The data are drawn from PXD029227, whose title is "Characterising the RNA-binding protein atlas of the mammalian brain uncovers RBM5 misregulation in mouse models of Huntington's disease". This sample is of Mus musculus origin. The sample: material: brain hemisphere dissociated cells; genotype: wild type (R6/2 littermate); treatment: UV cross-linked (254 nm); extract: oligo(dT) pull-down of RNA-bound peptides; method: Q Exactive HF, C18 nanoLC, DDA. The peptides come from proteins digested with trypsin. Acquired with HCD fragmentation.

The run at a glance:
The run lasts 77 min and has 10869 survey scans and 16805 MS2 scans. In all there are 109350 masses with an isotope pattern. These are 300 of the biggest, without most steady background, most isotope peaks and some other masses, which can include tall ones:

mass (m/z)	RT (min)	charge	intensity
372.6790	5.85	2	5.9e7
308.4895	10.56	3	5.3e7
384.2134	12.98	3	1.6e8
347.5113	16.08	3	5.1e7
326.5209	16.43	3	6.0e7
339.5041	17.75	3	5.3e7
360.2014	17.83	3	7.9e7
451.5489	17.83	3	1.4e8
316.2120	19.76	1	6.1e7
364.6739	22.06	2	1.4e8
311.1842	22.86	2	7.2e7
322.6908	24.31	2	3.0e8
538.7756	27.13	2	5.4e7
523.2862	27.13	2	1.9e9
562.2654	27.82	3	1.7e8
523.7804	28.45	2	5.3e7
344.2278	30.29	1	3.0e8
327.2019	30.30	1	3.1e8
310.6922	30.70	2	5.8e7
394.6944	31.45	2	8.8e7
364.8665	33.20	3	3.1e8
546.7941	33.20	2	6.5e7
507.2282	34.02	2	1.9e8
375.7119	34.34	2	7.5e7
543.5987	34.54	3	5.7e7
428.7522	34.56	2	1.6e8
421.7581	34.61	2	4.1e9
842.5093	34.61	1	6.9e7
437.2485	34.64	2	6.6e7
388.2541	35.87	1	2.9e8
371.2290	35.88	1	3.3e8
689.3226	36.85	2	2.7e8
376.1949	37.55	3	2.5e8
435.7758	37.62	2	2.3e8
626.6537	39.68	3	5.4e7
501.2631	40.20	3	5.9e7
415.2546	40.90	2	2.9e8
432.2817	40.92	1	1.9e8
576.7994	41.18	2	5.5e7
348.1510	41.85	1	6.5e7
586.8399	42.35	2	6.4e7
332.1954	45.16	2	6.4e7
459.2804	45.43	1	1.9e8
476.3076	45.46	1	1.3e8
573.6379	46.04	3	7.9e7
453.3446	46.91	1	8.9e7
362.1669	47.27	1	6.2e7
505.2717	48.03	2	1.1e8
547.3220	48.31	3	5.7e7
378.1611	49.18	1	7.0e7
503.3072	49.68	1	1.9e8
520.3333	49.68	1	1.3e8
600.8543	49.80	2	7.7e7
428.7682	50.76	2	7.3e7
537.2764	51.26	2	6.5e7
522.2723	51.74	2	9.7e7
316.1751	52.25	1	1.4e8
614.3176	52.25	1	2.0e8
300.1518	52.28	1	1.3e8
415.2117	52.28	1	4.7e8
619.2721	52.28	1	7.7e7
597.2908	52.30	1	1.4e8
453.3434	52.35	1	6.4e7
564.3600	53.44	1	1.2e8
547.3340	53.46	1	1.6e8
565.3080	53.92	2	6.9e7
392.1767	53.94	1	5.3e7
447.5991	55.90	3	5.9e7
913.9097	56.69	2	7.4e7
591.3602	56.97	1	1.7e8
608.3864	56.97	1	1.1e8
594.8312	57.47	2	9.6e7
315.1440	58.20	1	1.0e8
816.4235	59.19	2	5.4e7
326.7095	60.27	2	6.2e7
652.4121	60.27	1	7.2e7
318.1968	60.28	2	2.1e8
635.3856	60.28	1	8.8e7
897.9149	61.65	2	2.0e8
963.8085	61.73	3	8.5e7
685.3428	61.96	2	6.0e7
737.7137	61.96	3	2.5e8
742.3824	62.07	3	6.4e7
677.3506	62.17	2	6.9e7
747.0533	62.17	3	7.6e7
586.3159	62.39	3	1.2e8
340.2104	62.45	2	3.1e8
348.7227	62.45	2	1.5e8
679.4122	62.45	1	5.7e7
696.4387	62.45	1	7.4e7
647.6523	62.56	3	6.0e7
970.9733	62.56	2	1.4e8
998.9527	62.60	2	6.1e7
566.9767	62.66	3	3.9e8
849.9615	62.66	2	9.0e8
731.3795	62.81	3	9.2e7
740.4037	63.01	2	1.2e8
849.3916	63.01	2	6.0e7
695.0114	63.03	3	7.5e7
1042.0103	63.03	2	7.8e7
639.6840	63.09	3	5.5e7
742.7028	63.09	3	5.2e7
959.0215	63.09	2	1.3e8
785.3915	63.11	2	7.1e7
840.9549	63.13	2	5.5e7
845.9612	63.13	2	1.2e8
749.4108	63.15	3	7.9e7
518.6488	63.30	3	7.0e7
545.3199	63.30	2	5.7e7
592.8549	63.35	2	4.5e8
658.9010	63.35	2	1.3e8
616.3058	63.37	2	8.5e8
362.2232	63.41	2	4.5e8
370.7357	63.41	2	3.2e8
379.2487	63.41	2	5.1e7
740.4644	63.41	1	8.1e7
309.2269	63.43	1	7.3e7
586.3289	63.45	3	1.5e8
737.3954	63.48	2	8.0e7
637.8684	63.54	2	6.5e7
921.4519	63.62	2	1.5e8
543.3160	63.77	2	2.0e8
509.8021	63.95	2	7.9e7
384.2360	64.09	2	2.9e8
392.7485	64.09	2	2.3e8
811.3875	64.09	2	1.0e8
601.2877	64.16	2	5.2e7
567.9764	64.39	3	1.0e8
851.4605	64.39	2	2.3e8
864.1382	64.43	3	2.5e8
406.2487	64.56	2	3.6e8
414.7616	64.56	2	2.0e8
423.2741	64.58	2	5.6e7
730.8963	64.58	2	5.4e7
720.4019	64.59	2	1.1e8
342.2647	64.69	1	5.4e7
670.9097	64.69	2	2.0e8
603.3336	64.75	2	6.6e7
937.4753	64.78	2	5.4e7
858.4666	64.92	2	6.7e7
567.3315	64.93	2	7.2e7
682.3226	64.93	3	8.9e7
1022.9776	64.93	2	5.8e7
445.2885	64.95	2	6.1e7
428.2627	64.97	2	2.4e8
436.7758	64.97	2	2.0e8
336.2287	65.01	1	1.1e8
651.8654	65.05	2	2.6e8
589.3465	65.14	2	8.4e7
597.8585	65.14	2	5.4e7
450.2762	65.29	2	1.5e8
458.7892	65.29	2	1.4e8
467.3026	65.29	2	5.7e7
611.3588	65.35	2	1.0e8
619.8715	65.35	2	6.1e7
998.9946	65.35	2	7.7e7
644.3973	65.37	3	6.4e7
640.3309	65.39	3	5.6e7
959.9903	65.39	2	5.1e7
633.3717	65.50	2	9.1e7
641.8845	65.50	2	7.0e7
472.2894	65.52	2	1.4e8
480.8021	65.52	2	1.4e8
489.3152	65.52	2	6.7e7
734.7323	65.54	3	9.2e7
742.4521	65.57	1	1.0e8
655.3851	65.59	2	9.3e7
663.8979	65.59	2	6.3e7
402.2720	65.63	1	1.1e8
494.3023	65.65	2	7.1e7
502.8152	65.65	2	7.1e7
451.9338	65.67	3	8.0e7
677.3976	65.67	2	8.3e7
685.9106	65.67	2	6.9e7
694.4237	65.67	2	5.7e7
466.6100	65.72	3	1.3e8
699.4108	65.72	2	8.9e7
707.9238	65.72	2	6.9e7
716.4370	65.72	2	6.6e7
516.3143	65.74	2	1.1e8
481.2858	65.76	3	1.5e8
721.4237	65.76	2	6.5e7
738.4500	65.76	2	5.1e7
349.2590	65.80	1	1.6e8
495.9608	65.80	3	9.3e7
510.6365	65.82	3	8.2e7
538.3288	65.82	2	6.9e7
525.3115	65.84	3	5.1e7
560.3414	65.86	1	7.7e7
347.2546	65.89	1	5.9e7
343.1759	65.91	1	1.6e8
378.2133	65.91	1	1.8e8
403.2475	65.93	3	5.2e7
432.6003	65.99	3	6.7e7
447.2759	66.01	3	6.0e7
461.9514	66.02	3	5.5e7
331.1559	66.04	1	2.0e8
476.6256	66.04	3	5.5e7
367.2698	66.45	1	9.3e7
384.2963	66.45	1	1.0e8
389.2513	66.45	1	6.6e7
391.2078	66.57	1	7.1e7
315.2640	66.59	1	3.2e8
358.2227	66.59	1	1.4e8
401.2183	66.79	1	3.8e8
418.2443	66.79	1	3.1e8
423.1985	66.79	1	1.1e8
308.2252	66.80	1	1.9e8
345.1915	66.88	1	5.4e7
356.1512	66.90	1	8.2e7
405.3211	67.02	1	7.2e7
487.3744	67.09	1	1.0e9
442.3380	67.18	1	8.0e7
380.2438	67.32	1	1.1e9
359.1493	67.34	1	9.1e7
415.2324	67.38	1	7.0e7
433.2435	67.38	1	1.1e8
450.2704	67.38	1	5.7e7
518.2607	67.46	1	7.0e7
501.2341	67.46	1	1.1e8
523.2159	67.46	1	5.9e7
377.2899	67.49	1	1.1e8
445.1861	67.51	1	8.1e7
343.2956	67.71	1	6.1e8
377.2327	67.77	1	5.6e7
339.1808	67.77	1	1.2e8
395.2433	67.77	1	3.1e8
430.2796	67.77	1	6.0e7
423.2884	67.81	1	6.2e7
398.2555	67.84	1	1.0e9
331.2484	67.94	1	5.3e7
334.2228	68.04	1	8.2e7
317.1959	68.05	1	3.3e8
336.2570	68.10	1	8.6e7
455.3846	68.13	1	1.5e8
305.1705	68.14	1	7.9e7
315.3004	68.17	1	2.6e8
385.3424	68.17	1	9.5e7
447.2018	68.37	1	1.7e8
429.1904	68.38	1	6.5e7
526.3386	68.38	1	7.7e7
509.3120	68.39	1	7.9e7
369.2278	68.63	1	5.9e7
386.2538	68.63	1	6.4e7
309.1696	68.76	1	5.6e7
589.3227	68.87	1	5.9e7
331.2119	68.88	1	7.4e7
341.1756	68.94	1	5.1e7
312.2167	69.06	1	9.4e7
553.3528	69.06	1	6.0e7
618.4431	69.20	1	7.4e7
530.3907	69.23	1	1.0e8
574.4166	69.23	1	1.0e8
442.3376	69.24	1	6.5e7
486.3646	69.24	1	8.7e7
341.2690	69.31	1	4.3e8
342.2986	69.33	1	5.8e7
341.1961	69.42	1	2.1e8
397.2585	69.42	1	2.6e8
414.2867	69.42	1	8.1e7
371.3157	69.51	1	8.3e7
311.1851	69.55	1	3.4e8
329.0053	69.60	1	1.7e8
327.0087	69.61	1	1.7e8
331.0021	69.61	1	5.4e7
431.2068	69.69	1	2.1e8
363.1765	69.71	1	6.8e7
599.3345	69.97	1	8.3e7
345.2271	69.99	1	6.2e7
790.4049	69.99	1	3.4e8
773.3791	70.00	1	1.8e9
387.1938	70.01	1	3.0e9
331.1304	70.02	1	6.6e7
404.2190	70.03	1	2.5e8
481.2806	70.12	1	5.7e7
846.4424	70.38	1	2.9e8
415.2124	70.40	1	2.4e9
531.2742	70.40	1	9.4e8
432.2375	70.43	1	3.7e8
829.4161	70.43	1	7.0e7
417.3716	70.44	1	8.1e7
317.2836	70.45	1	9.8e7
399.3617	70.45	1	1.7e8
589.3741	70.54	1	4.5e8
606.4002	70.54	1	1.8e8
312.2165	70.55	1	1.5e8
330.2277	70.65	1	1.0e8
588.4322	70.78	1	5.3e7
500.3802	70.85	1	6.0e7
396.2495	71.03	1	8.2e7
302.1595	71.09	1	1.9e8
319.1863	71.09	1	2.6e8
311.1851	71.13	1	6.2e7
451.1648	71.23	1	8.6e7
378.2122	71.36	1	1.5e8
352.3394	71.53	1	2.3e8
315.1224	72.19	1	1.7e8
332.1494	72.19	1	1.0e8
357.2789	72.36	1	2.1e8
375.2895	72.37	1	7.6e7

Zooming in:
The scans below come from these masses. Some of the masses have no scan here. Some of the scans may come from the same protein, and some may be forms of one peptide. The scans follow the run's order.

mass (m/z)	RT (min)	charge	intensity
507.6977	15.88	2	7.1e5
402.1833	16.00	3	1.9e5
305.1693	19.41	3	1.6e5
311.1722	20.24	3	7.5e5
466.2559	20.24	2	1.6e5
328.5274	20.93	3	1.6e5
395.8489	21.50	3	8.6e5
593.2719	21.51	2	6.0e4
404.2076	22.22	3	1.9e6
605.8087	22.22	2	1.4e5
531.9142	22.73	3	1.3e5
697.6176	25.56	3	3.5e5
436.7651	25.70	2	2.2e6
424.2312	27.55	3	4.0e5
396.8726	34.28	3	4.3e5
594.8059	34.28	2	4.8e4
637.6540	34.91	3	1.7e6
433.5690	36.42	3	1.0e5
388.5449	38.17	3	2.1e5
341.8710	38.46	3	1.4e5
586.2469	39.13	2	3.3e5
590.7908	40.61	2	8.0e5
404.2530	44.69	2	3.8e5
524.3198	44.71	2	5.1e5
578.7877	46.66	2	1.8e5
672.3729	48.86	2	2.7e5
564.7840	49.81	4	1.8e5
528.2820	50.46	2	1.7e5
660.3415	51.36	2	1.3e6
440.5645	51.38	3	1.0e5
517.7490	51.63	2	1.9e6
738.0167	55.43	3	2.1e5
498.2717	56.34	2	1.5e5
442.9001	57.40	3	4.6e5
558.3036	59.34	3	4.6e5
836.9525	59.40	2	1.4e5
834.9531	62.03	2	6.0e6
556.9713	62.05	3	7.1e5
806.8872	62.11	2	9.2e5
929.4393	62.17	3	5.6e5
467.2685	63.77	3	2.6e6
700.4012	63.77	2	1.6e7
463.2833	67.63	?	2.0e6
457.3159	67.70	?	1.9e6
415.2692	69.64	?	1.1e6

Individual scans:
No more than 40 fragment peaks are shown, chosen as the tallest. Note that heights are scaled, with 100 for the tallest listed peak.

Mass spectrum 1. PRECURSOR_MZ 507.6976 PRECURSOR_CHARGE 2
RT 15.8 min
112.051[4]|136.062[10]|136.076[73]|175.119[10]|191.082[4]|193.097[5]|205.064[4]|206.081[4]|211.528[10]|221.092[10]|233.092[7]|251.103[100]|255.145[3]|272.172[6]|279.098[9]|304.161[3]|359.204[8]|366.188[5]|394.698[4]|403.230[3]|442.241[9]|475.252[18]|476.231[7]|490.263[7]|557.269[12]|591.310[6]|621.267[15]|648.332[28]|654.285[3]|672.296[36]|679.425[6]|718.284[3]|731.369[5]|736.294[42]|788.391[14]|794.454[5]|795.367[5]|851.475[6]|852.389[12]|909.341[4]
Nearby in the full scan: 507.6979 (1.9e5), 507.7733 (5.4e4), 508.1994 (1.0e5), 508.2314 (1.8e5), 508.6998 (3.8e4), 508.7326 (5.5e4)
Sequence: DYDDM[+15.9949]SPR
How sure: confident, 99%
From: Heterogeneous nuclear ribonucleoprotein K (Hnrnpk, P61979)
Peak labels:
175.119 → y1+
272.172 → y2+
359.204 → y3+
621.267 → y5+
736.294 → y6+
279.098 → b2+
255.145 → y2-NH3+
442.241 → y4-CH4SO+
557.269 → y5-CH4SO+
672.296 → y6-CH4SO+
718.284 → y6-H2O+
251.103 → a2+
136.076 → imm. Y
Likely also present: YGM[+15.9949]GTSVER (2+), giving b2+ 221.092, y2+ 304.161, y3+ 403.230, y4+ 490.263, y5+ 591.310, y6+ 648.332, y7+ 795.367, y8+ 852.389

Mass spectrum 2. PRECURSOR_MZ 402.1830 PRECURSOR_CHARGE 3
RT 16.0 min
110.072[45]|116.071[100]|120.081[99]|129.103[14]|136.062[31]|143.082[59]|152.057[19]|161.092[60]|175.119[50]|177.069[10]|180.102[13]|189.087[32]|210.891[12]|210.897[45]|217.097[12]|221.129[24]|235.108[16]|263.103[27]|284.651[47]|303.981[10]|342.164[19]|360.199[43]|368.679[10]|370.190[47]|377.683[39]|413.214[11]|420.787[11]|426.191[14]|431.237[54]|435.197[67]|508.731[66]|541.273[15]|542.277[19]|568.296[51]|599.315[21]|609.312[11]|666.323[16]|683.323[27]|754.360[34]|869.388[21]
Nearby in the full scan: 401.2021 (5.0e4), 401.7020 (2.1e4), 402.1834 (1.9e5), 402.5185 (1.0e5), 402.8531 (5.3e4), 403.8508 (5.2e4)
Sequence: STFDADHAGQR
How sure: confident, 99%
From: YLP motif-containing protein 1 (Ylpm1, D3YWX2)
Peak labels:
175.119 → y1+
360.199 → y3+
431.237 → y4+
568.296 → y5+
284.651 → y5++
683.323 → y6+
342.164 → y6++
754.360 → y7+
377.683 → y7++
869.388 → y8+
435.197 → y8++
508.731 → y9++
189.087 → b2+
368.679 → y7-H2O++
426.191 → y8-H2O++
161.092 → a2+
235.108 → internal FD-CO
263.103 → internal FD
110.072 → imm. H
120.081 → imm. F

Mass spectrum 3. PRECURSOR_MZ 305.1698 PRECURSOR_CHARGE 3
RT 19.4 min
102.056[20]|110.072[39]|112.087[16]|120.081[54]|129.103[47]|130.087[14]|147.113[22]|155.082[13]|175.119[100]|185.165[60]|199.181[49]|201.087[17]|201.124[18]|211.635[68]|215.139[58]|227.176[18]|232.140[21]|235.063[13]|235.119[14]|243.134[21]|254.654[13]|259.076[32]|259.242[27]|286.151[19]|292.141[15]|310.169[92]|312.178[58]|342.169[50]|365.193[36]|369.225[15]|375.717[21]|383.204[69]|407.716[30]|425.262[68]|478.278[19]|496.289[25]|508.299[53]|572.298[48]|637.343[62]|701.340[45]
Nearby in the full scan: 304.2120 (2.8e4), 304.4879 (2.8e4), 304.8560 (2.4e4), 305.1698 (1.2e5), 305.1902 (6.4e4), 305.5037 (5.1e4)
Sequence: VIEM[+15.9949]LHR
How sure: confident, 99%
From: Nuclear pore complex protein Nup98-Nup96 (Nup98, Q6PFD9)
Peak labels:
175.119 → y1+
312.178 → y2+
425.262 → y3+
572.298 → y4+
701.340 → y5+
407.716 → y6++
508.299 → y4-CH4SO+
637.343 → y5-CH4SO+
342.169 → y5-H2O++
375.717 → y6-CH4SO++
185.165 → a2+
102.056 → imm. E
110.072 → imm. H
112.087 → imm. R-NH3

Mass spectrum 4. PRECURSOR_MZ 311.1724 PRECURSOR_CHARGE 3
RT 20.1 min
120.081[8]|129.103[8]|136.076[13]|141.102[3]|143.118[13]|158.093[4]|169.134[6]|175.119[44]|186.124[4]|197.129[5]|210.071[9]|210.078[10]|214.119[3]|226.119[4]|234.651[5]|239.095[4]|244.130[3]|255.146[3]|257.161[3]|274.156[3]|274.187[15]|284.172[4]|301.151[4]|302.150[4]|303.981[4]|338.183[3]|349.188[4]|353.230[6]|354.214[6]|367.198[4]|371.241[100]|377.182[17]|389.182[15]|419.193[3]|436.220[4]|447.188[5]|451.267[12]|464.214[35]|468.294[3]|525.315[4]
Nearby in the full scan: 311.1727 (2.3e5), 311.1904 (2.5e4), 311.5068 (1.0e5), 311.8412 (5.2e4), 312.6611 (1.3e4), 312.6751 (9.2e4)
Sequence: DKYGPPVR
How sure: confident, 98%
From: Serine/arginine-rich splicing factor 6 (Srsf6, Q3TWW8)
Peak labels:
175.119 → y1+
274.187 → y2+
371.241 → y3+
186.124 → y3++
468.294 → y4+
234.651 → y4++
525.315 → y5+
244.130 → b2+
464.214 → b4+
158.093 → y1-NH3+
257.161 → y2-NH3+
353.230 → y3-H2O+
354.214 → y3-NH3+
451.267 → y4-NH3+
226.119 → b2-H2O+
389.182 → b3-H2O+
447.188 → b4-NH3+
436.220 → a4+
169.134 → internal PV-CO
197.129 → internal PV
349.188 → internal KYG
136.076 → imm. Y

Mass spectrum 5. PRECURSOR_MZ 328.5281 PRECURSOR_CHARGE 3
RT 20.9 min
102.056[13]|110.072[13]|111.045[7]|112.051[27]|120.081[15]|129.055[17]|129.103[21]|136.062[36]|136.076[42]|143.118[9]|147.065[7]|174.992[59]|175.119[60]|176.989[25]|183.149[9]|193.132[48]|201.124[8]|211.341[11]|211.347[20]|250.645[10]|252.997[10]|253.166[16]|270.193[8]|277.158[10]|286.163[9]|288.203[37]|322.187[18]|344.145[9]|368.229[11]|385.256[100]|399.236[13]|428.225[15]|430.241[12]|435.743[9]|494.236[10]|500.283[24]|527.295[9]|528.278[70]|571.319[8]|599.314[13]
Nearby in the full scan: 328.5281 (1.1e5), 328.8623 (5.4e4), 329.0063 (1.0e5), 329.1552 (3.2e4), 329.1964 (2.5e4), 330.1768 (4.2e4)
Sequence: LREEAPLR
How sure: confident, 99%
From: LEM domain-containing protein 2 (Lemd2, Q6DVA0)
Peak labels:
175.119 → y1+
288.203 → y2+
385.256 → y3+
193.132 → y3++
435.743 → y7++
270.193 → b2+
399.236 → b3+
528.278 → b4+
599.314 → b5+
368.229 → y3-NH3+
253.166 → b2-NH3+
500.283 → a4+
571.319 → a5+
102.056 → imm. E

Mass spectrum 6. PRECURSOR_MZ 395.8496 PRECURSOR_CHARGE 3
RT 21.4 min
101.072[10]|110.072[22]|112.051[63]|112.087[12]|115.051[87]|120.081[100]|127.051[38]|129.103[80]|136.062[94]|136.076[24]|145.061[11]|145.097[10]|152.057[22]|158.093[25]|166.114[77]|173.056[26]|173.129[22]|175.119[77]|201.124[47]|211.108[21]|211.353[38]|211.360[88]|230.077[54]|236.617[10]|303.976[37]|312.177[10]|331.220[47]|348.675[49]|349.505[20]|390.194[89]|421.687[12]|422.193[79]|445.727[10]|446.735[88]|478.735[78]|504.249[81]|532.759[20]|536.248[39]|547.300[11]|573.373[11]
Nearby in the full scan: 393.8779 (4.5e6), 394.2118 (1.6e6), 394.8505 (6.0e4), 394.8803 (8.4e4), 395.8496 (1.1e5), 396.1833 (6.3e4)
Sequence: GGDLM[+31.9898]AYDRR
How sure: fairly confident, 85%
From: Heterogeneous nuclear ribonucleoprotein K (Hnrnpk, P61979)
Peak labels:
175.119 → y1+
331.220 → y2+
166.114 → y2++
422.193 → y6++
478.735 → y7++
536.248 → y8++
115.051 → b2+
230.077 → b3+
158.093 → y1-NH3+
112.087 → imm. R-NH3
136.076 → imm. Y

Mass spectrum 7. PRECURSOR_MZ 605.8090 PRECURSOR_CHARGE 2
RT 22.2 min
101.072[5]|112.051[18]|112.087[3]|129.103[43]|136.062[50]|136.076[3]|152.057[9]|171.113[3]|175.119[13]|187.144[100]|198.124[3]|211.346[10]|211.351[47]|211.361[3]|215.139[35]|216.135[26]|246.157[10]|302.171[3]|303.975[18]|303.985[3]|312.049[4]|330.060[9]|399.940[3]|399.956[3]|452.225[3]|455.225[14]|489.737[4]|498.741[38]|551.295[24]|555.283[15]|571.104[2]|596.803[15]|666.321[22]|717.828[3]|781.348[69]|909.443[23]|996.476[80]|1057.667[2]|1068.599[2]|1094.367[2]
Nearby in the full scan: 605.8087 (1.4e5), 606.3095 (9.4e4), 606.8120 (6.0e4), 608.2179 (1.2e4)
Sequence: TLSKDDVNYR
How sure: confident, 99%
From: Phosphatidylserine synthase 1 (Ptdss1, Q99LH2)
Peak labels:
175.119 → y1+
452.225 → y3+
551.295 → y4+
666.321 → y5+
781.348 → y6+
909.443 → y7+
455.225 → y7++
996.476 → y8+
498.741 → y8++
555.283 → y9++
215.139 → b2+
302.171 → b3+
489.737 → y8-H2O++
187.144 → a2+
596.803 → p-H2O++
198.124 → internal SK-H2O
216.135 → internal SK
112.087 → imm. R-NH3
136.076 → imm. Y

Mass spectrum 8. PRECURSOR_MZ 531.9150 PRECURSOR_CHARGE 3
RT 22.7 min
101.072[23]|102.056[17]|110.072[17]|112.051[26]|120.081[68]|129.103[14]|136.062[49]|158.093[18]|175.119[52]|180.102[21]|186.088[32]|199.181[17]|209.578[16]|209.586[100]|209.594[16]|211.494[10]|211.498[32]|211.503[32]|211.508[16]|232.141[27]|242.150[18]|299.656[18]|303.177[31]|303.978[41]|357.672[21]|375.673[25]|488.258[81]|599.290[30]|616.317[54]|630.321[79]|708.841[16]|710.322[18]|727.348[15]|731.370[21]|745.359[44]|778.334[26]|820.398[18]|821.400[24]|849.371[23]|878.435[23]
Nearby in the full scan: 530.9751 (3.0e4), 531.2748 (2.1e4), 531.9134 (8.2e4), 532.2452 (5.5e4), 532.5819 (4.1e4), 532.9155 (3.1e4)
Sequence: FFHQM[+15.9949]AAEQGQAGR
How sure: confident, 99%
From: Proline dehydrogenase 1, mitochondrial (Prodh, Q9WU79)
Peak labels:
175.119 → y1+
232.141 → y2+
303.177 → y3+
488.258 → y5+
616.317 → y6+
745.359 → y7+
778.334 → b6+
849.371 → b7+
158.093 → y1-NH3+
599.290 → y6-NH3+
727.348 → y7-H2O+
186.088 → internal QG
101.072 → imm. Q
102.056 → imm. E
110.072 → imm. H
120.081 → imm. F

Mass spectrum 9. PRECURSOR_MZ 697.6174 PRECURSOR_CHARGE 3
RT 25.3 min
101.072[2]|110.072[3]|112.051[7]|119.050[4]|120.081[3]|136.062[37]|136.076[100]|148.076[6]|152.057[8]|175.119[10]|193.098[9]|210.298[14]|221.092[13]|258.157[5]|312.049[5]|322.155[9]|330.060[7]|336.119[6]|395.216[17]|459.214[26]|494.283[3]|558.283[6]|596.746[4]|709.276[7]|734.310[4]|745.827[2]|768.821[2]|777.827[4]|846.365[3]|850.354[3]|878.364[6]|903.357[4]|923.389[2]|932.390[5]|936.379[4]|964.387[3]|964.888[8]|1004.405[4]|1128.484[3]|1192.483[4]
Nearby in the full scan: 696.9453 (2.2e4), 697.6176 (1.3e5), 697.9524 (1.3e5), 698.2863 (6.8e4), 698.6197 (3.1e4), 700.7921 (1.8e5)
Sequence: YGDGGSSFQSTTGHC[+47.9847]VHM[+15.9949]R
How sure: fairly confident, 90%
From: Heterogeneous nuclear ribonucleoprotein H2 (Hnrnph2, P70333)
Peak labels:
175.119 → y1+
322.155 → y2+
459.214 → y3+
558.283 → y4+
709.276 → y5+
903.357 → y7+
1004.405 → y8+
1192.483 → y10+
596.746 → y10++
734.310 → y12++
777.827 → y13++
878.364 → y16++
964.387 → y18++
221.092 → b2+
336.119 → b3+
258.157 → y2-CH4SO+
395.216 → y3-CH4SO+
494.283 → y4-CH4SO+
1128.484 → y10-CH4SO+
745.827 → y13-CH4SO++
768.821 → y13-H2O++
846.365 → y16-CH4SO++
932.390 → y18-CH4SO++
193.098 → a2+
101.072 → imm. Q
110.072 → imm. H
120.081 → imm. F
136.076 → imm. Y

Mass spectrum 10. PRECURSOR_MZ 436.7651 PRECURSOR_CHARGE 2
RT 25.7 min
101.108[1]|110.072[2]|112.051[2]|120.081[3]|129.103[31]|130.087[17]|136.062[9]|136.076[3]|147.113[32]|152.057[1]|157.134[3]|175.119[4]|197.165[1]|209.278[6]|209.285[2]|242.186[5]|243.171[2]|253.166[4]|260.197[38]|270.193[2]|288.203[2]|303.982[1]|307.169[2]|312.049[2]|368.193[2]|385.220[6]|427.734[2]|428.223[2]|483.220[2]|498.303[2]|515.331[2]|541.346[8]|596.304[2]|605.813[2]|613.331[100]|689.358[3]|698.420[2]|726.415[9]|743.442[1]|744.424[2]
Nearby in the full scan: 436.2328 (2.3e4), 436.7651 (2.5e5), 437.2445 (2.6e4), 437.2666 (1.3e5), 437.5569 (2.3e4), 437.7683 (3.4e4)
Sequence: IRDIDLK
How sure: confident, 99%
From: Serine/arginine-rich splicing factor 1 (Srsf1, Q6PDM2) (or a close relative)
Peak labels:
147.113 → y1+
260.197 → y2+
270.193 → b2+
385.220 → b3+
498.303 → b4+
613.331 → b5+
307.169 → b5++
726.415 → b6+
129.103 → y1-H2O+
130.087 → y1-NH3+
242.186 → y2-H2O+
243.171 → y2-NH3+
253.166 → b2-NH3+
368.193 → b3-NH3+
596.304 → b5-NH3+
698.420 → a6+
101.108 → imm. K

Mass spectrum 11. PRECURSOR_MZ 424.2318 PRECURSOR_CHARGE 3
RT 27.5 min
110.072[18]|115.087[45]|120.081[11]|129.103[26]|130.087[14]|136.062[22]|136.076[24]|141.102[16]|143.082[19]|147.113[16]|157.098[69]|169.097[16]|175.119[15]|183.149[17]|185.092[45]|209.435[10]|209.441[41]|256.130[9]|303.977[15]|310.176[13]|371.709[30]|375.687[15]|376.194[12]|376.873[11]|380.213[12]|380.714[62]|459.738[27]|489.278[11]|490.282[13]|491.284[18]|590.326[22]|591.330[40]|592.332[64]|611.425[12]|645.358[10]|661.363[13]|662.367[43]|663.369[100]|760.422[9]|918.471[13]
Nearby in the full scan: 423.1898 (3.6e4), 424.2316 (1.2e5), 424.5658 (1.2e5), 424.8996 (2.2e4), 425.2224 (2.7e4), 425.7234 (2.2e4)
Sequence: AAPIHEQTLYK
How sure: confident, 99%
From: Large ribosomal subunit protein mL37 (Mrpl37, Q921S7)
Peak labels:
147.113 → y1+
310.176 → y2+
918.471 → y7+
459.738 → y7++
376.873 → y9+++
143.082 → b2+
490.282 → b5+
129.103 → y1-H2O+
130.087 → y1-NH3+
115.087 → a2+
110.072 → imm. H
136.076 → imm. Y

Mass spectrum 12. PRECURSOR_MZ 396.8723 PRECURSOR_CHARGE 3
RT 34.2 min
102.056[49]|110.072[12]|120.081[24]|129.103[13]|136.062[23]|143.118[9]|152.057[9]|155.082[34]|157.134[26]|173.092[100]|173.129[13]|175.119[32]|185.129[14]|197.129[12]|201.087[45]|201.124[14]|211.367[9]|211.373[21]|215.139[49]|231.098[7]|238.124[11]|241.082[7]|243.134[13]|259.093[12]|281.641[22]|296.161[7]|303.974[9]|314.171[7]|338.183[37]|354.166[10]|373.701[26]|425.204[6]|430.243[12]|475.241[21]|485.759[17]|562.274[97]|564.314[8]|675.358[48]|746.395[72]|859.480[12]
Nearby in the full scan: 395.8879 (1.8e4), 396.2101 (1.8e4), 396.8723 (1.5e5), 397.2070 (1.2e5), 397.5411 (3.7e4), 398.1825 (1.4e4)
Sequence: AEELALSHYR
How sure: confident, 99%
From: Spermatogenesis-defective protein 39 homolog (Vipas39, Q8BGQ1)
Peak labels:
175.119 → y1+
338.183 → y2+
475.241 → y3+
238.124 → y3++
562.274 → y4+
281.641 → y4++
675.358 → y5+
746.395 → y6+
373.701 → y6++
859.480 → y7+
430.243 → y7++
201.087 → b2+
485.759 → y8-H2O++
425.204 → b4-H2O+
173.092 → a2+
157.134 → internal LA-CO
173.129 → internal LS-CO
185.129 → internal LA
201.124 → internal LS
215.139 → internal EL-CO
231.098 → internal EE-CO
241.082 → internal EE-H2O
243.134 → internal EL
259.093 → internal EE
296.161 → internal ELA-H2O
314.171 → internal ELA
102.056 → imm. E
110.072 → imm. H

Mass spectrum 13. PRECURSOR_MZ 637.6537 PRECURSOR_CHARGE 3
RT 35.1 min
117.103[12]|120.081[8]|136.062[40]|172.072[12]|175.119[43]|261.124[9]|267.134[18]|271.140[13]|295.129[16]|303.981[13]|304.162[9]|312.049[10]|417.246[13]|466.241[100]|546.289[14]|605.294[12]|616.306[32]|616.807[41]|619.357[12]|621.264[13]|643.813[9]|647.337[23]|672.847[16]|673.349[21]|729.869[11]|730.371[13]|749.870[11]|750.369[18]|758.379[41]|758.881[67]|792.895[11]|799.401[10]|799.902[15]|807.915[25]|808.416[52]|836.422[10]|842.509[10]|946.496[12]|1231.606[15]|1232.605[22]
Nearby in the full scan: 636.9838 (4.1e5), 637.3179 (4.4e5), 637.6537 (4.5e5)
Sequence: TPNVGGPGGPQVEW[+31.9898]TARR
How sure: doubtful, 35%
From: Myosin-14 (Myh14, Q6URW6), if the peptide is right
Peak labels:
175.119 → y1+
1231.606 → y10+
616.306 → y10++
750.369 → y14++
799.902 → y15++
466.241 → y7-H2O++
605.294 → b7-H2O+
271.140 → internal NVG
616.807 → y10++ iso1
1232.605 → y10+ iso1

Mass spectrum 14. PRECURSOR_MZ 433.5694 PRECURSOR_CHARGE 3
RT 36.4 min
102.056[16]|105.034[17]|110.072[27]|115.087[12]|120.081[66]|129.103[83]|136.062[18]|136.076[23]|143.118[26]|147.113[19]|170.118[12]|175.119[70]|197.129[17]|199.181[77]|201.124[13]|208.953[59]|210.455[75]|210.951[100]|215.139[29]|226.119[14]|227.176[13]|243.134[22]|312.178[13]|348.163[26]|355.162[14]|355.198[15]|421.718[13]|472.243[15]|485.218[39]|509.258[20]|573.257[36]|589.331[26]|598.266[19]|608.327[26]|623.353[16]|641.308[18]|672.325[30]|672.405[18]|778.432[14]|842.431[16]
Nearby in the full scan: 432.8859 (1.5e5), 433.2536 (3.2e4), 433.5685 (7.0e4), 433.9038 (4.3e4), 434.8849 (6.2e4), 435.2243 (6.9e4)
Sequence: LLETGLVNM[+15.9949]HR
How sure: confident, 99%
From: Protein MON2 homolog (Mon2, Q80TL7)
Peak labels:
175.119 → y1+
312.178 → y2+
573.257 → y4+
672.325 → y5+
842.431 → y7+
421.718 → y7++
472.243 → y8++
227.176 → b2+
509.258 → y4-CH4SO+
608.327 → y5-CH4SO+
778.432 → y7-CH4SO+
199.181 → a2+
102.056 → imm. E
110.072 → imm. H

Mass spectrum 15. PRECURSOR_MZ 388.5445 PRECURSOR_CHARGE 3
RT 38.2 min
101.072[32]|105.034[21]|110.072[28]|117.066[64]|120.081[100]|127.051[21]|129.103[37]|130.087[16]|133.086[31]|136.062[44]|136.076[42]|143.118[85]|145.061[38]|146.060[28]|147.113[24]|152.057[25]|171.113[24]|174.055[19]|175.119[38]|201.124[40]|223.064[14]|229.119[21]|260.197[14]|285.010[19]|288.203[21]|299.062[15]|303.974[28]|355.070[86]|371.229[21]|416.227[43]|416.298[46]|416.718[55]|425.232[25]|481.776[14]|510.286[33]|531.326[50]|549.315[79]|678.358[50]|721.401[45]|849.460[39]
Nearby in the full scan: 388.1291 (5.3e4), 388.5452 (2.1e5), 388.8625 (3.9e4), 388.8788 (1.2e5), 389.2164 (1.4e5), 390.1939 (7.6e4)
Sequence: GSGIQW[+3.9949]DLRK
How sure: fairly confident, 90%
From: NADH dehydrogenase [ubiquinone] iron-sulfur protein 2, mitochondrial (Ndufs2, Q91WD5)
Peak labels:
147.113 → y1+
416.298 → y3+
531.326 → y4+
721.401 → y5+
849.460 → y6+
425.232 → y6++
481.776 → y7++
510.286 → y8++
145.061 → b2+
129.103 → y1-H2O+
130.087 → y1-NH3+
416.227 → y6-H2O++
416.718 → y6-NH3++
127.051 → b2-H2O+
117.066 → a2+
101.072 → imm. Q

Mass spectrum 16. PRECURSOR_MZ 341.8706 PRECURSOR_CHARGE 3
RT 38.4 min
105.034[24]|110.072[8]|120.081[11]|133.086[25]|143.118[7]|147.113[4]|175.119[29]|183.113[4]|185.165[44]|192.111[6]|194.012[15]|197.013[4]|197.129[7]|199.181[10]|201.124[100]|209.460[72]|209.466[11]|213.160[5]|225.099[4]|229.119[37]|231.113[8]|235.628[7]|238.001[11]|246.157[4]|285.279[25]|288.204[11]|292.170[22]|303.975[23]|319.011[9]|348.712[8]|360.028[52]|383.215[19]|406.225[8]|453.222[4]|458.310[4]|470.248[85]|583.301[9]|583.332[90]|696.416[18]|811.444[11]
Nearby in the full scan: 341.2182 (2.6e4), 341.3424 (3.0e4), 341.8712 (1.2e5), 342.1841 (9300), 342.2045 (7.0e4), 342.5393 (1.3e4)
Sequence: VLDIISHAR
How sure: confident, 99%
From: Large ribosomal subunit protein mL37 (Mrpl37, Q921S7)
Peak labels:
175.119 → y1+
246.157 → y2+
383.215 → y3+
192.111 → y3++
470.248 → y4+
235.628 → y4++
583.332 → y5+
292.170 → y5++
696.416 → y6+
348.712 → y6++
811.444 → y7+
406.225 → y7++
213.160 → b2+
453.222 → y4-NH3+
185.165 → a2+
183.113 → internal IS-H2O
201.124 → internal IS
225.099 → internal SH
229.119 → internal LD
110.072 → imm. H

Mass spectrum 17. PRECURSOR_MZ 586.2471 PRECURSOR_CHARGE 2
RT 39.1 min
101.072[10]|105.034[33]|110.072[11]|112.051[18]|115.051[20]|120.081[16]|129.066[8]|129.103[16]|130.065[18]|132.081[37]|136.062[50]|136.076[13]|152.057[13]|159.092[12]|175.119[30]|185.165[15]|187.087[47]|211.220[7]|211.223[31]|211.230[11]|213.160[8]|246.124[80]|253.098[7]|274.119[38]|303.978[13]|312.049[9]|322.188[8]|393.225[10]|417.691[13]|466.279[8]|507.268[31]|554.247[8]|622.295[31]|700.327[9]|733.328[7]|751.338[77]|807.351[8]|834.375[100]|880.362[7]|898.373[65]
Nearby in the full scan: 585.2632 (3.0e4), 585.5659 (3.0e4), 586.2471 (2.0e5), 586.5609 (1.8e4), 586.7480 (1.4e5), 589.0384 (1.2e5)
Sequence: SWM[+15.9949]EDNAFR
How sure: confident, 99%
From: Cytoplasmic polyadenylation element-binding protein 3 (Cpeb3, Q7TN99)
Peak labels:
175.119 → y1+
322.188 → y2+
393.225 → y3+
507.268 → y4+
622.295 → y5+
751.338 → y6+
898.373 → y7+
274.119 → b2+
733.328 → y6-H2O+
834.375 → y7-CH4SO+
880.362 → y7-H2O+
246.124 → a2+
554.247 → p-CH4SO++
120.081 → imm. F
159.092 → imm. W

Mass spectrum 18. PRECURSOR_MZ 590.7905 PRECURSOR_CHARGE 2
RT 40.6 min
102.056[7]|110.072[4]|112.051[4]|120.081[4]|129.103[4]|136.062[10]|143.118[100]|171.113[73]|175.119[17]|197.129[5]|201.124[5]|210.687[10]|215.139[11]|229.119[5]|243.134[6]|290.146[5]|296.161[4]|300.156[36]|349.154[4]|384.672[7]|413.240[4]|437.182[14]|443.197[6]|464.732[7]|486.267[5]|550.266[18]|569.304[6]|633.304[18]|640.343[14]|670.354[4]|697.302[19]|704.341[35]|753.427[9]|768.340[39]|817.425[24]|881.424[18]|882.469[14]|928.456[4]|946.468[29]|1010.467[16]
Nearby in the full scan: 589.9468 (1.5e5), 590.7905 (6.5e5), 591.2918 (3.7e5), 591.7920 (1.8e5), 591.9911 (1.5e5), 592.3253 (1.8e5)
Sequence: AVELAM[+15.9949]IM[+15.9949]DR
How sure: confident, 99%
From: Cytoplasmic polyadenylation element-binding protein 3 (Cpeb3, Q7TN99) (or a close relative)
Peak labels:
175.119 → y1+
290.146 → y2+
437.182 → y3+
550.266 → y4+
697.302 → y5+
349.154 → y5++
768.340 → y6+
384.672 → y6++
881.424 → y7+
1010.467 → y8+
171.113 → b2+
300.156 → b3+
413.240 → b4+
486.267 → y4-CH4SO+
633.304 → y5-CH4SO+
704.341 → y6-CH4SO+
817.425 → y7-CH4SO+
946.468 → y8-CH4SO+
143.118 → a2+
201.124 → internal VE-CO
215.139 → internal EL-CO
229.119 → internal VE
243.134 → internal EL
102.056 → imm. E

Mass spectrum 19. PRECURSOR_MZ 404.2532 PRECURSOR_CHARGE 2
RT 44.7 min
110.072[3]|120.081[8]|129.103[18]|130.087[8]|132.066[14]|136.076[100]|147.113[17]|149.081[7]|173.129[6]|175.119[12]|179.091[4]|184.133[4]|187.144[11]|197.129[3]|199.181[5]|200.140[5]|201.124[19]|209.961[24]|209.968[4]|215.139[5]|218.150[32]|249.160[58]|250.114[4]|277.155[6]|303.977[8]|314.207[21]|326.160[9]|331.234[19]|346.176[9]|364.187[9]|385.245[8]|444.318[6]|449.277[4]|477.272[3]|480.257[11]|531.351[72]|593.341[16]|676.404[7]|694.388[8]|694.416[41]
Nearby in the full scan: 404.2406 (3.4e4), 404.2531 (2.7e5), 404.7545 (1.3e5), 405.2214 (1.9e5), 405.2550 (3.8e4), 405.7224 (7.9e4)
Sequence: LYSLLAK
How sure: confident, 99%
From: ADP-ribosylhydrolase ARH1 (Adprh, P54923)
Peak labels:
147.113 → y1+
218.150 → y2+
331.234 → y3+
444.318 → y4+
531.351 → y5+
694.416 → y6+
277.155 → b2+
364.187 → b3+
477.272 → b4+
129.103 → y1-H2O+
130.087 → y1-NH3+
200.140 → y2-H2O+
201.124 → y2-NH3+
314.207 → y3-NH3+
676.404 → y6-H2O+
346.176 → b3-H2O+
249.160 → a2+
449.277 → a4+
385.245 → internal SLLA
136.076 → imm. Y

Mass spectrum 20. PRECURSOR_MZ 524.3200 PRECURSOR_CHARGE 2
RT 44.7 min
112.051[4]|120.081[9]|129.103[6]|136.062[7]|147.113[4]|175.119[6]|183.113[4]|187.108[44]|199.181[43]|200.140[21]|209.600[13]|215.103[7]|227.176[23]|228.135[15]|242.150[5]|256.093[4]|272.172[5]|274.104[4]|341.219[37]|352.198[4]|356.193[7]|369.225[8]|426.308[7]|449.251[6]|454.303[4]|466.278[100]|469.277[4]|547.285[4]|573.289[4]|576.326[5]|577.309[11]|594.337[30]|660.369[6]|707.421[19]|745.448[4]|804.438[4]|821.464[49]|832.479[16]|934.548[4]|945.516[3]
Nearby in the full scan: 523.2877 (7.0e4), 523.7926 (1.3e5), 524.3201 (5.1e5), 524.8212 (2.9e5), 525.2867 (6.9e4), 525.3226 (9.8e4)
Sequence: LLNIQPPPR
How sure: confident, 99%
From: NADH dehydrogenase [ubiquinone] iron-sulfur protein 2, mitochondrial (Ndufs2, Q91WD5)
Peak labels:
175.119 → y1+
272.172 → y2+
369.225 → y3+
466.278 → y4+
594.337 → y5+
707.421 → y6+
821.464 → y7+
934.548 → y8+
227.176 → b2+
341.219 → b3+
454.303 → b4+
352.198 → y3-NH3+
449.251 → y4-NH3+
577.309 → y5-NH3+
804.438 → y7-NH3+
199.181 → a2+
426.308 → a4+
200.140 → internal LN-CO
228.135 → internal LN
242.150 → internal IQ
356.193 → internal NIQ
469.277 → internal LNIQ

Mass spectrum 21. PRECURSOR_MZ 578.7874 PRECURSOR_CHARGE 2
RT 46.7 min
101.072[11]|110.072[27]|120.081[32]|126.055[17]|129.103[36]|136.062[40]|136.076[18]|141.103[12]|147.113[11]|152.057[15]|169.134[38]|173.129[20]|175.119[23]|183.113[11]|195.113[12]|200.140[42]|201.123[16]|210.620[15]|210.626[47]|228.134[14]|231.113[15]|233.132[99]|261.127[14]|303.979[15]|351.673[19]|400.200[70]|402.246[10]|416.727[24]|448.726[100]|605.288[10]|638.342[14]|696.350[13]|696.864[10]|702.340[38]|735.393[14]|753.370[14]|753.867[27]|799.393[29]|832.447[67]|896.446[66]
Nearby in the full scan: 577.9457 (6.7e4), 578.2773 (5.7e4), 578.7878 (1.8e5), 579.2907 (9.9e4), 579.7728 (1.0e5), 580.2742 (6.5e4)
Sequence: M[+15.9949]LPPPPM[+15.9949]WR
How sure: confident, 99%
From: RNA-binding protein with serine-rich domain 1 (Rnps1, Q99M28)
Peak labels:
175.119 → y1+
605.288 → y4+
702.340 → y5+
351.673 → y5++
799.393 → y6+
400.200 → y6++
896.446 → y7+
448.726 → y7++
261.127 → b2+
638.342 → y5-CH4SO+
735.393 → y6-CH4SO+
832.447 → y7-CH4SO+
416.727 → y7-CH4SO++
233.132 → a2+
195.113 → internal PP

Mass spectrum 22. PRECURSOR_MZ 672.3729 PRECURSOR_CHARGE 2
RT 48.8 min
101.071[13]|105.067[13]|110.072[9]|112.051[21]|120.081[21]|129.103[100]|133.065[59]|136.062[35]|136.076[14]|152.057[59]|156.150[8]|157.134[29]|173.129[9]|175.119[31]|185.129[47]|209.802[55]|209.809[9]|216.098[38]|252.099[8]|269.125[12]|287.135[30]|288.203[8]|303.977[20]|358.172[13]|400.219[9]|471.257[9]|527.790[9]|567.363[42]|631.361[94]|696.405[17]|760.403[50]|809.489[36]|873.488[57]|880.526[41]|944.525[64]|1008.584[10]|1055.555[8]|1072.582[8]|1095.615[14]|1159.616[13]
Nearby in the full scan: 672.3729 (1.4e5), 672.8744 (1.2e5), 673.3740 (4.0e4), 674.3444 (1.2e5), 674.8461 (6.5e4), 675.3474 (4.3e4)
Sequence: LASQALEPM[+15.9949]VLR
How sure: confident, 99%
From: WD repeat and FYVE domain-containing protein 3 (Wdfy3, Q6VNB8)
Peak labels:
175.119 → y1+
288.203 → y2+
631.361 → y5+
760.403 → y6+
873.488 → y7+
944.525 → y8+
1072.582 → y9+
1159.616 → y10+
185.129 → b2+
400.219 → b4+
471.257 → b5+
567.363 → y5-CH4SO+
696.405 → y6-CH4SO+
809.489 → y7-CH4SO+
880.526 → y8-CH4SO+
1008.584 → y9-CH4SO+
1055.555 → y9-NH3+
527.790 → y9-H2O++
1095.615 → y10-CH4SO+
157.134 → a2+
269.125 → internal ASQ-H2O
287.135 → internal ASQ
358.172 → internal ASQA
101.071 → imm. Q

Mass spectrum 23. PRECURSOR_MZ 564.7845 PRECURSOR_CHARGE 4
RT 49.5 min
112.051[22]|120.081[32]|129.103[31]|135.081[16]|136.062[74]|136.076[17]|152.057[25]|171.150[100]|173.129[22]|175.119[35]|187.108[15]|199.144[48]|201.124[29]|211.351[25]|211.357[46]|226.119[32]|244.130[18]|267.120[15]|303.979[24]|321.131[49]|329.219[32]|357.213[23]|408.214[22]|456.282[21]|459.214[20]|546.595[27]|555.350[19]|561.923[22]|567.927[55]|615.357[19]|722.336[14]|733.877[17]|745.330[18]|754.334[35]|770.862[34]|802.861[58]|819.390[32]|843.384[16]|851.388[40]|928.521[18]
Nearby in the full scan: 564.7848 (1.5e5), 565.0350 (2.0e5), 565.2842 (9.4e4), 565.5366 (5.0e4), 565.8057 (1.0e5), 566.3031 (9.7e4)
Sequence: VVVSGLPPSGSW[+31.9898]QDLKDHM[+15.9949]R
How sure: doubtful, 30%
From: Serine/arginine-rich splicing factor 1 (Srsf1, Q6PDM2), if the peptide is right
Peak labels:
175.119 → y1+
459.214 → y3+
408.214 → y6++
754.334 → y12++
802.861 → y13++
851.388 → y14++
567.927 → y14+++
199.144 → b2+
555.350 → b6+
722.336 → y12-CH4SO++
745.330 → y12-H2O++
770.862 → y13-CH4SO++
819.390 → y14-CH4SO++
171.150 → a2+
226.119 → internal VSG-H2O
244.130 → internal VSG
357.213 → internal DLK

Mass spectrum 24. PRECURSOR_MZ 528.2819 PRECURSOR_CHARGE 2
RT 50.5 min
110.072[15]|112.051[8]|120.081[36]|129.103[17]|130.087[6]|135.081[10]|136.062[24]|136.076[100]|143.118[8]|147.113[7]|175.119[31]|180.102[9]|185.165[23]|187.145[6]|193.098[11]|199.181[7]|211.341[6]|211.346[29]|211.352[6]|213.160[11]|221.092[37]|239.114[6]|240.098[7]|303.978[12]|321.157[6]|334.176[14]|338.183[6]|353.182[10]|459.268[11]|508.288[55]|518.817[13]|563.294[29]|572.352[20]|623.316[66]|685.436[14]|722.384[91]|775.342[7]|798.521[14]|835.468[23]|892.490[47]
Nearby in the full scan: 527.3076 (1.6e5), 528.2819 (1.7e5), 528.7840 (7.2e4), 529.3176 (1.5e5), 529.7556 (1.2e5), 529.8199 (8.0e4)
Sequence: YGIVDGIYR
How sure: confident, 99%
From: Rho GTPase-activating protein 32 (Arhgap32, Q811P8)
Peak labels:
175.119 → y1+
338.183 → y2+
508.288 → y4+
623.316 → y5+
722.384 → y6+
835.468 → y7+
892.490 → y8+
221.092 → b2+
334.176 → b3+
321.157 → y2-NH3+
353.182 → y6-NH3++
193.098 → a2+
185.165 → internal IV-CO
213.160 → internal IV
136.076 → imm. Y

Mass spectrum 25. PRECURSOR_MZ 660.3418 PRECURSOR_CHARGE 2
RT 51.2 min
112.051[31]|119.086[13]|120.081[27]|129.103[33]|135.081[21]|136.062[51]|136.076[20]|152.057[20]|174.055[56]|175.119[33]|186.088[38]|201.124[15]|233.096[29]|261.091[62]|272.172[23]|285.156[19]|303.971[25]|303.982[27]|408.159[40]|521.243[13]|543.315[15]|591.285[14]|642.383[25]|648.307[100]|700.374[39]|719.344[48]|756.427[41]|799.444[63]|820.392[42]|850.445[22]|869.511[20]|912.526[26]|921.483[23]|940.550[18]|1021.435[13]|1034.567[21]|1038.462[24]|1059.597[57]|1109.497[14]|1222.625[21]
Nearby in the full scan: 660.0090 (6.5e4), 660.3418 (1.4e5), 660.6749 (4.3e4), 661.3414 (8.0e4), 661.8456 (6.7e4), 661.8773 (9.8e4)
Sequence: PM[+31.9898]FIVNTNVPR
How sure: fairly confident, 90%
From: Macrophage migration inhibitory factor (Mif, P34884)
Peak labels:
175.119 → y1+
272.172 → y2+
700.374 → y6+
799.444 → y7+
912.526 → y8+
1059.597 → y9+
1222.625 → y10+
261.091 → b2+
408.159 → b3+
521.243 → b4+
285.156 → y5-NH3++
233.096 → a2+
120.081 → imm. F

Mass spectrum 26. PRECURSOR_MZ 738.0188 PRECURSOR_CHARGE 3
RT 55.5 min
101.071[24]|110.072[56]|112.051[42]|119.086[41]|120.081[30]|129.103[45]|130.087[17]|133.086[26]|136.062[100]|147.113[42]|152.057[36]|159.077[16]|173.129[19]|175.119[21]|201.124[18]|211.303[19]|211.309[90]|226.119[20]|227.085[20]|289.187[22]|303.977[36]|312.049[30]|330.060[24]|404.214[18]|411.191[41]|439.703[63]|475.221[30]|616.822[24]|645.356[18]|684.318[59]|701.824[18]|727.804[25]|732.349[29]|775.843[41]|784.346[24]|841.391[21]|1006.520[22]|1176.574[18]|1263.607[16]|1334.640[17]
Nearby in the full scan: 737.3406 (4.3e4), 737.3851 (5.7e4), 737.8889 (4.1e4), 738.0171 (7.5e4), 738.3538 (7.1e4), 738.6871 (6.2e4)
Sequence: none found

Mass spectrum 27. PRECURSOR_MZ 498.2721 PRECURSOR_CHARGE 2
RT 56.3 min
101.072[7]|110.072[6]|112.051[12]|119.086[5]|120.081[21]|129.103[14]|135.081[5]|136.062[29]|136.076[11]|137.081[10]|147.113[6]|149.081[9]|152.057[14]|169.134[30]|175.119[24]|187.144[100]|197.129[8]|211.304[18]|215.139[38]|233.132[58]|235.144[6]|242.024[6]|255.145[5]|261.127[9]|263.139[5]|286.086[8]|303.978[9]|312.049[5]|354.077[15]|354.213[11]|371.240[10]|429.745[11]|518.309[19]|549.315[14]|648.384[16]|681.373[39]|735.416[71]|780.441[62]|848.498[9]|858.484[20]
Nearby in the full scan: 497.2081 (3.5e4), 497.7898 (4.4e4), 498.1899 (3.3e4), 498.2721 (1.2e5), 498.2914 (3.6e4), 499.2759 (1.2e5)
Sequence: M[+15.9949]ISVNIFR
How sure: confident, 99%
From: Serine/threonine-protein phosphatase 2A 56 kDa regulatory subunit beta isoform (Ppp2r5b, Q6PD28)
Peak labels:
175.119 → y1+
549.315 → y4+
648.384 → y5+
735.416 → y6+
848.498 → y7+
261.127 → b2+
197.129 → b2-CH4SO+
233.132 → a2+
120.081 → imm. F

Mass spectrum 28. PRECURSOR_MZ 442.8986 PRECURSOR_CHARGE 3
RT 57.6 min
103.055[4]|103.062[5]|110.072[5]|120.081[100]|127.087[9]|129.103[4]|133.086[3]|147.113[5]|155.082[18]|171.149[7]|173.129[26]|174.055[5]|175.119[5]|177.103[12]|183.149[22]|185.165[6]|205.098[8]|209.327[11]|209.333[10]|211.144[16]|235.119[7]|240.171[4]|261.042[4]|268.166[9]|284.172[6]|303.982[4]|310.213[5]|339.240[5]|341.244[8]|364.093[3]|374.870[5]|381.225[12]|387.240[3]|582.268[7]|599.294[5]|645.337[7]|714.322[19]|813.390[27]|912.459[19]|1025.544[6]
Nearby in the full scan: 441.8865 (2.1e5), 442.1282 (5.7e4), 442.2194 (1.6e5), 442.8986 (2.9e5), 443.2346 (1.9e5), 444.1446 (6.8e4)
Sequence: FGPLVVDW[+31.9898]PHK
How sure: fairly confident, 90%
From: Cytoplasmic polyadenylation element-binding protein 3 (Cpeb3, Q7TN99) (or a close relative)
Peak labels:
147.113 → y1+
284.172 → y2+
381.225 → y3+
599.294 → y4+
714.322 → y5+
813.390 → y6+
912.459 → y7+
1025.544 → y8+
374.870 → y9+++
205.098 → b2+
129.103 → y1-H2O+
582.268 → y4-NH3+
177.103 → a2+
127.087 → internal GP-CO
155.082 → internal GP
183.149 → internal PL-CO
211.144 → internal PL
235.119 → internal PH
268.166 → internal GPL
310.213 → internal PLV
110.072 → imm. H
120.081 → imm. F

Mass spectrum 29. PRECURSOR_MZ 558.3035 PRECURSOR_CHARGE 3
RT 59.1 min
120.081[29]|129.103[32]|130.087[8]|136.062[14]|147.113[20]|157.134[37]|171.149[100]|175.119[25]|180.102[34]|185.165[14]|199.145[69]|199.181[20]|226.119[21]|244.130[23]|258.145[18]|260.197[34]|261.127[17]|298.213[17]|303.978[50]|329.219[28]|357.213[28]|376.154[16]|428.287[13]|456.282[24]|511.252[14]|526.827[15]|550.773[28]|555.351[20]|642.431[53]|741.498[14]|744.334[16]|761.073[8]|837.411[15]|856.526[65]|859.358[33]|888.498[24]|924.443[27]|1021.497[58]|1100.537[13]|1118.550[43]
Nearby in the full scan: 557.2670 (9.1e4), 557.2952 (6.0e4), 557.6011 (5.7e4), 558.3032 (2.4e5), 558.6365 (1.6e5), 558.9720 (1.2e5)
Sequence: VVVSGLPPSGSW[+3.9949]QDLK
How sure: fairly confident, 85%
From: Serine/arginine-rich splicing factor 1 (Srsf1, Q6PDM2)
Peak labels:
147.113 → y1+
260.197 → y2+
837.411 → y7+
924.443 → y8+
1021.497 → y9+
511.252 → y9++
1118.550 → y10+
199.145 → b2+
298.213 → b3+
555.351 → b6+
129.103 → y1-H2O+
130.087 → y1-NH3+
357.213 → y3-H2O+
1100.537 → y10-H2O+
550.773 → y10-H2O++
171.149 → a2+
226.119 → internal VSG-H2O
244.130 → internal VSG
258.145 → internal SGL

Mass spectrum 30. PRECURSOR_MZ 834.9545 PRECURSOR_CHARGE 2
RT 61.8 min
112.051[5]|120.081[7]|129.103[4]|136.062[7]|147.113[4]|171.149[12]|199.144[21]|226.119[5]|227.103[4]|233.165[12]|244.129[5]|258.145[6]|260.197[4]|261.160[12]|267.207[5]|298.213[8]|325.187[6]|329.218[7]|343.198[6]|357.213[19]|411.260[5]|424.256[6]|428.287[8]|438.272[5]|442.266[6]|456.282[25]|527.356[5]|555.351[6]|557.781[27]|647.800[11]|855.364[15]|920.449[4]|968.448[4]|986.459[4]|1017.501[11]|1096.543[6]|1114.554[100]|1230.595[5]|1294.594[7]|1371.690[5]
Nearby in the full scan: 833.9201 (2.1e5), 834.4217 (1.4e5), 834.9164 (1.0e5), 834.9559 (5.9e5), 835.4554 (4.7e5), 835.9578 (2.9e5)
Compared with scan 29, the neutral mass is about 3.99 Da lighter. Recurring here: scan 29's b2+, b3+, b6+, y1+ and y2+. Shifted by that mass: that scan's y8+ to 920.449, y9+ to 1017.501, y10+ to 1114.554.
Sequence: VVVSGLPPSGSWQDLK
How sure: confident, 99%
From: Serine/arginine-rich splicing factor 1 (Srsf1, Q6PDM2)
Peak labels:
147.113 → y1+
260.197 → y2+
920.449 → y8+
1017.501 → y9+
1114.554 → y10+
557.781 → y10++
1371.690 → y13+
199.144 → b2+
298.213 → b3+
442.266 → b5+
555.351 → b6+
129.103 → y1-H2O+
357.213 → y3-H2O+
1096.543 → y10-H2O+
424.256 → b5-H2O+
171.149 → a2+
527.356 → a6+
226.119 → internal VSG-H2O
244.129 → internal VSG
258.145 → internal SGL
343.198 → internal VVSG

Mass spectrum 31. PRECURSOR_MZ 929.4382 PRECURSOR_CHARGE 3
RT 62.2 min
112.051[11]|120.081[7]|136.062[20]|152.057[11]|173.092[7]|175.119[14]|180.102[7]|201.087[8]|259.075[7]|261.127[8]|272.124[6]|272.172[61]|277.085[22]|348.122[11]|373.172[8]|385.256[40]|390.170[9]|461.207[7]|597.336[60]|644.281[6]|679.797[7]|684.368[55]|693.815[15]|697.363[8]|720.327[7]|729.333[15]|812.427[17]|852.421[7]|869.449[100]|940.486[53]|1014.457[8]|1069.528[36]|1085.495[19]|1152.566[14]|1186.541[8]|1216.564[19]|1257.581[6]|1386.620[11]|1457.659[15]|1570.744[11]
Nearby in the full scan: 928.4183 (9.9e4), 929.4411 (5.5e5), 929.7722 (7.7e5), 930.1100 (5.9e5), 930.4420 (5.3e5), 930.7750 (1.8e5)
Sequence: VSDDTVM[+15.9949]HLATAEALM[+15.9949]EAGQSPDLPR
How sure: confident, 99%
From: ADP-ribosylhydrolase ARH1 (Adprh, P54923)
Peak labels:
175.119 → y1+
272.172 → y2+
385.256 → y3+
597.336 → y5+
684.368 → y6+
812.427 → y7+
869.449 → y8+
940.486 → y9+
1069.528 → y10+
1216.564 → y11+
1014.457 → b9+
1085.495 → b10+
1186.541 → b11+
1257.581 → b12+
1386.620 → b13+
693.815 → b13++
1457.659 → b14+
729.333 → b14++
1570.744 → b15+
852.421 → y8-NH3+
1152.566 → y11-CH4SO+
720.327 → b14-H2O++
173.092 → internal AT
201.087 → internal AE
259.075 → internal M[+15.9949]E-H2O
261.127 → internal LM[+15.9949]
272.124 → internal AEA
277.085 → internal M[+15.9949]E
348.122 → internal M[+15.9949]EA
373.172 → internal ATAE
390.170 → internal LM[+15.9949]E
461.207 → internal EALM[+15.9949]

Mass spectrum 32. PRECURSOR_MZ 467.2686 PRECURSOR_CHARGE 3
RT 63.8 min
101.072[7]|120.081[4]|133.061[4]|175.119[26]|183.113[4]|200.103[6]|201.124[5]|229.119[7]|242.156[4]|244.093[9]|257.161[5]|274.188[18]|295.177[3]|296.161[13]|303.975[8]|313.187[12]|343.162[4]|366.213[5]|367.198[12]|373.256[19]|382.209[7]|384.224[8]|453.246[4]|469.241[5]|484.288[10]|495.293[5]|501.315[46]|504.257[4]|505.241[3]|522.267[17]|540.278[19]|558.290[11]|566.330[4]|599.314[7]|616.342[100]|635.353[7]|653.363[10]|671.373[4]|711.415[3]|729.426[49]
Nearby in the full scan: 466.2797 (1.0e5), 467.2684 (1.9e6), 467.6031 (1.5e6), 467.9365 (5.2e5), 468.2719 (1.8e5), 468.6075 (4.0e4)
Sequence: QALASSILDQVVR
How sure: confident, 99%
From: Large ribosomal subunit protein mL65 (Mrps30, Q9D0G0)
Peak labels:
175.119 → y1+
274.188 → y2+
373.256 → y3+
501.315 → y4+
616.342 → y5+
729.426 → y6+
200.103 → b2+
313.187 → b3+
384.224 → b4+
558.290 → b6+
671.373 → b7+
257.161 → y2-NH3+
484.288 → y4-NH3+
599.314 → y5-NH3+
711.415 → y6-H2O+
295.177 → b3-H2O+
296.161 → b3-NH3+
366.213 → b4-H2O+
367.198 → b4-NH3+
453.246 → b5-H2O+
540.278 → b6-H2O+
653.363 → b7-H2O+
101.072 → a1+
183.113 → internal SI-H2O
201.124 → internal SI
229.119 → internal LD
244.093 → internal DQ
343.162 → internal DQV

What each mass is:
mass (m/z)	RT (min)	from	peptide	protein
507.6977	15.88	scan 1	DYDDM[+15.9949]SPR	Hnrnpk
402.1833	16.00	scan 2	STFDADHAGQR	Ylpm1
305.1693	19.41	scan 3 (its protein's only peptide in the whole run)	VIEM[+15.9949]LHR	Nup98 (rests on one peptide)
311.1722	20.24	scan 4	DKYGPPVR	Srsf6
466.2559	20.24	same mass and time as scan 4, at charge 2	DKYGPPVR	Srsf6
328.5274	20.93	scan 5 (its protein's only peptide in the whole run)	LREEAPLR	Lemd2 (rests on one peptide)
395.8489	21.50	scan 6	GGDLM[+31.9898]AYDRR	Hnrnpk
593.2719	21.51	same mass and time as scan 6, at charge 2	GGDLM[+31.9898]AYDRR	Hnrnpk
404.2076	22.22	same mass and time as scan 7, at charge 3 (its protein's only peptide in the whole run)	TLSKDDVNYR	Ptdss1 (rests on one peptide)
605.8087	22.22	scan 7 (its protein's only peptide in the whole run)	TLSKDDVNYR	Ptdss1 (rests on one peptide)
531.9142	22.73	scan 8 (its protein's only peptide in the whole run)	FFHQM[+15.9949]AAEQGQAGR	Prodh (rests on one peptide)
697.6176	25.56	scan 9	YGDGGSSFQSTTGHC[+47.9847]VHM[+15.9949]R	Hnrnph2
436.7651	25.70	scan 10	IRDIDLK	Srsf1 (or a close relative)
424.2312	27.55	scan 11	AAPIHEQTLYK	Mrpl37
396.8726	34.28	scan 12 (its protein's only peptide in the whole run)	AEELALSHYR	Vipas39 (rests on one peptide)
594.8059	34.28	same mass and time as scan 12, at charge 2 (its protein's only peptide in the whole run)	AEELALSHYR	Vipas39 (rests on one peptide)
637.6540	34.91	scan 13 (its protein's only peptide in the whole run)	TPNVGGPGGPQVEW[+31.9898]TARR (only a guess)	Myh14, if the peptide is right (rests on one peptide)
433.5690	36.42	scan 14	LLETGLVNM[+15.9949]HR	Mon2
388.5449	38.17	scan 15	GSGIQW[+3.9949]DLRK	Ndufs2
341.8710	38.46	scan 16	VLDIISHAR	Mrpl37
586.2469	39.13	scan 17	SWM[+15.9949]EDNAFR	Cpeb3
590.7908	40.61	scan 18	AVELAM[+15.9949]IM[+15.9949]DR	Cpeb3 (or a close relative)
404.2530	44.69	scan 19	LYSLLAK	Adprh
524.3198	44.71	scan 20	LLNIQPPPR	Ndufs2
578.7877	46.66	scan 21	M[+15.9949]LPPPPM[+15.9949]WR	Rnps1
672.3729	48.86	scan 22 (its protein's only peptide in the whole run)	LASQALEPM[+15.9949]VLR	Wdfy3 (rests on one peptide)
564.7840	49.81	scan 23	VVVSGLPPSGSW[+31.9898]QDLKDHM[+15.9949]R (only a guess)	Srsf1, if the peptide is right
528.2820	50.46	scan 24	YGIVDGIYR	Arhgap32
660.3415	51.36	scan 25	PM[+31.9898]FIVNTNVPR	Mif
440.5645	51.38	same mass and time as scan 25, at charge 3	PM[+31.9898]FIVNTNVPR	Mif
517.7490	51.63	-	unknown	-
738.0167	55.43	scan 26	unknown	-
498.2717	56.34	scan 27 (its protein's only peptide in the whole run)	M[+15.9949]ISVNIFR	Ppp2r5b (rests on one peptide)
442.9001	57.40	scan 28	FGPLVVDW[+31.9898]PHK	Cpeb3 (or a close relative)
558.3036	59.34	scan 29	VVVSGLPPSGSW[+3.9949]QDLK	Srsf1
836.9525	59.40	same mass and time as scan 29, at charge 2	VVVSGLPPSGSW[+3.9949]QDLK	Srsf1
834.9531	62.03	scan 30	VVVSGLPPSGSWQDLK	Srsf1
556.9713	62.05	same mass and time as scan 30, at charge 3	VVVSGLPPSGSWQDLK	Srsf1
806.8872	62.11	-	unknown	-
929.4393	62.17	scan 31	VSDDTVM[+15.9949]HLATAEALM[+15.9949]EAGQSPDLPR	Adprh
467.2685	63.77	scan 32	QALASSILDQVVR	Mrps30
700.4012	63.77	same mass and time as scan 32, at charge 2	QALASSILDQVVR	Mrps30
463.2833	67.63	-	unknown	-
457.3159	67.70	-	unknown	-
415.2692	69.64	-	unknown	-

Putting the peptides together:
- Scans 1 and 6: 2 peptides of Heterogeneous nuclear ribonucleoprotein K (Hnrnpk, P61979). These scans cover residues 279-286 and 317-326 of its 463 residues.
- Scans 10, 29 and 30: 2 peptides of Serine/arginine-rich splicing factor 1 (Srsf1, Q6PDM2). These scans cover residues 42-48 and 123-138 of its 248 residues. 1 of the peptides could also come from a close relative. Scan 23 may belong here too.
- Scans 11 and 16: 2 peptides of Large ribosomal subunit protein mL37 (Mrpl37, Q921S7). These scans cover residues 90-100 and 154-162 of its 423 residues.
- Scans 15 and 20: 2 peptides of NADH dehydrogenase [ubiquinone] iron-sulfur protein 2, mitochondrial (Ndufs2, Q91WD5). These scans cover residues 158-166 and 295-304 of its 463 residues.
- Scans 17, 18 and 28: 3 peptides of Cytoplasmic polyadenylation element-binding protein 3 (Cpeb3, Q7TN99). These scans cover residues 317-325, 482-492 and 580-589 of its 716 residues. 2 of the peptides could also come from a close relative.
- Scans 19 and 31: 2 peptides of ADP-ribosylhydrolase ARH1 (Adprh, P54923). These scans cover residues 58-90 of its 362 residues.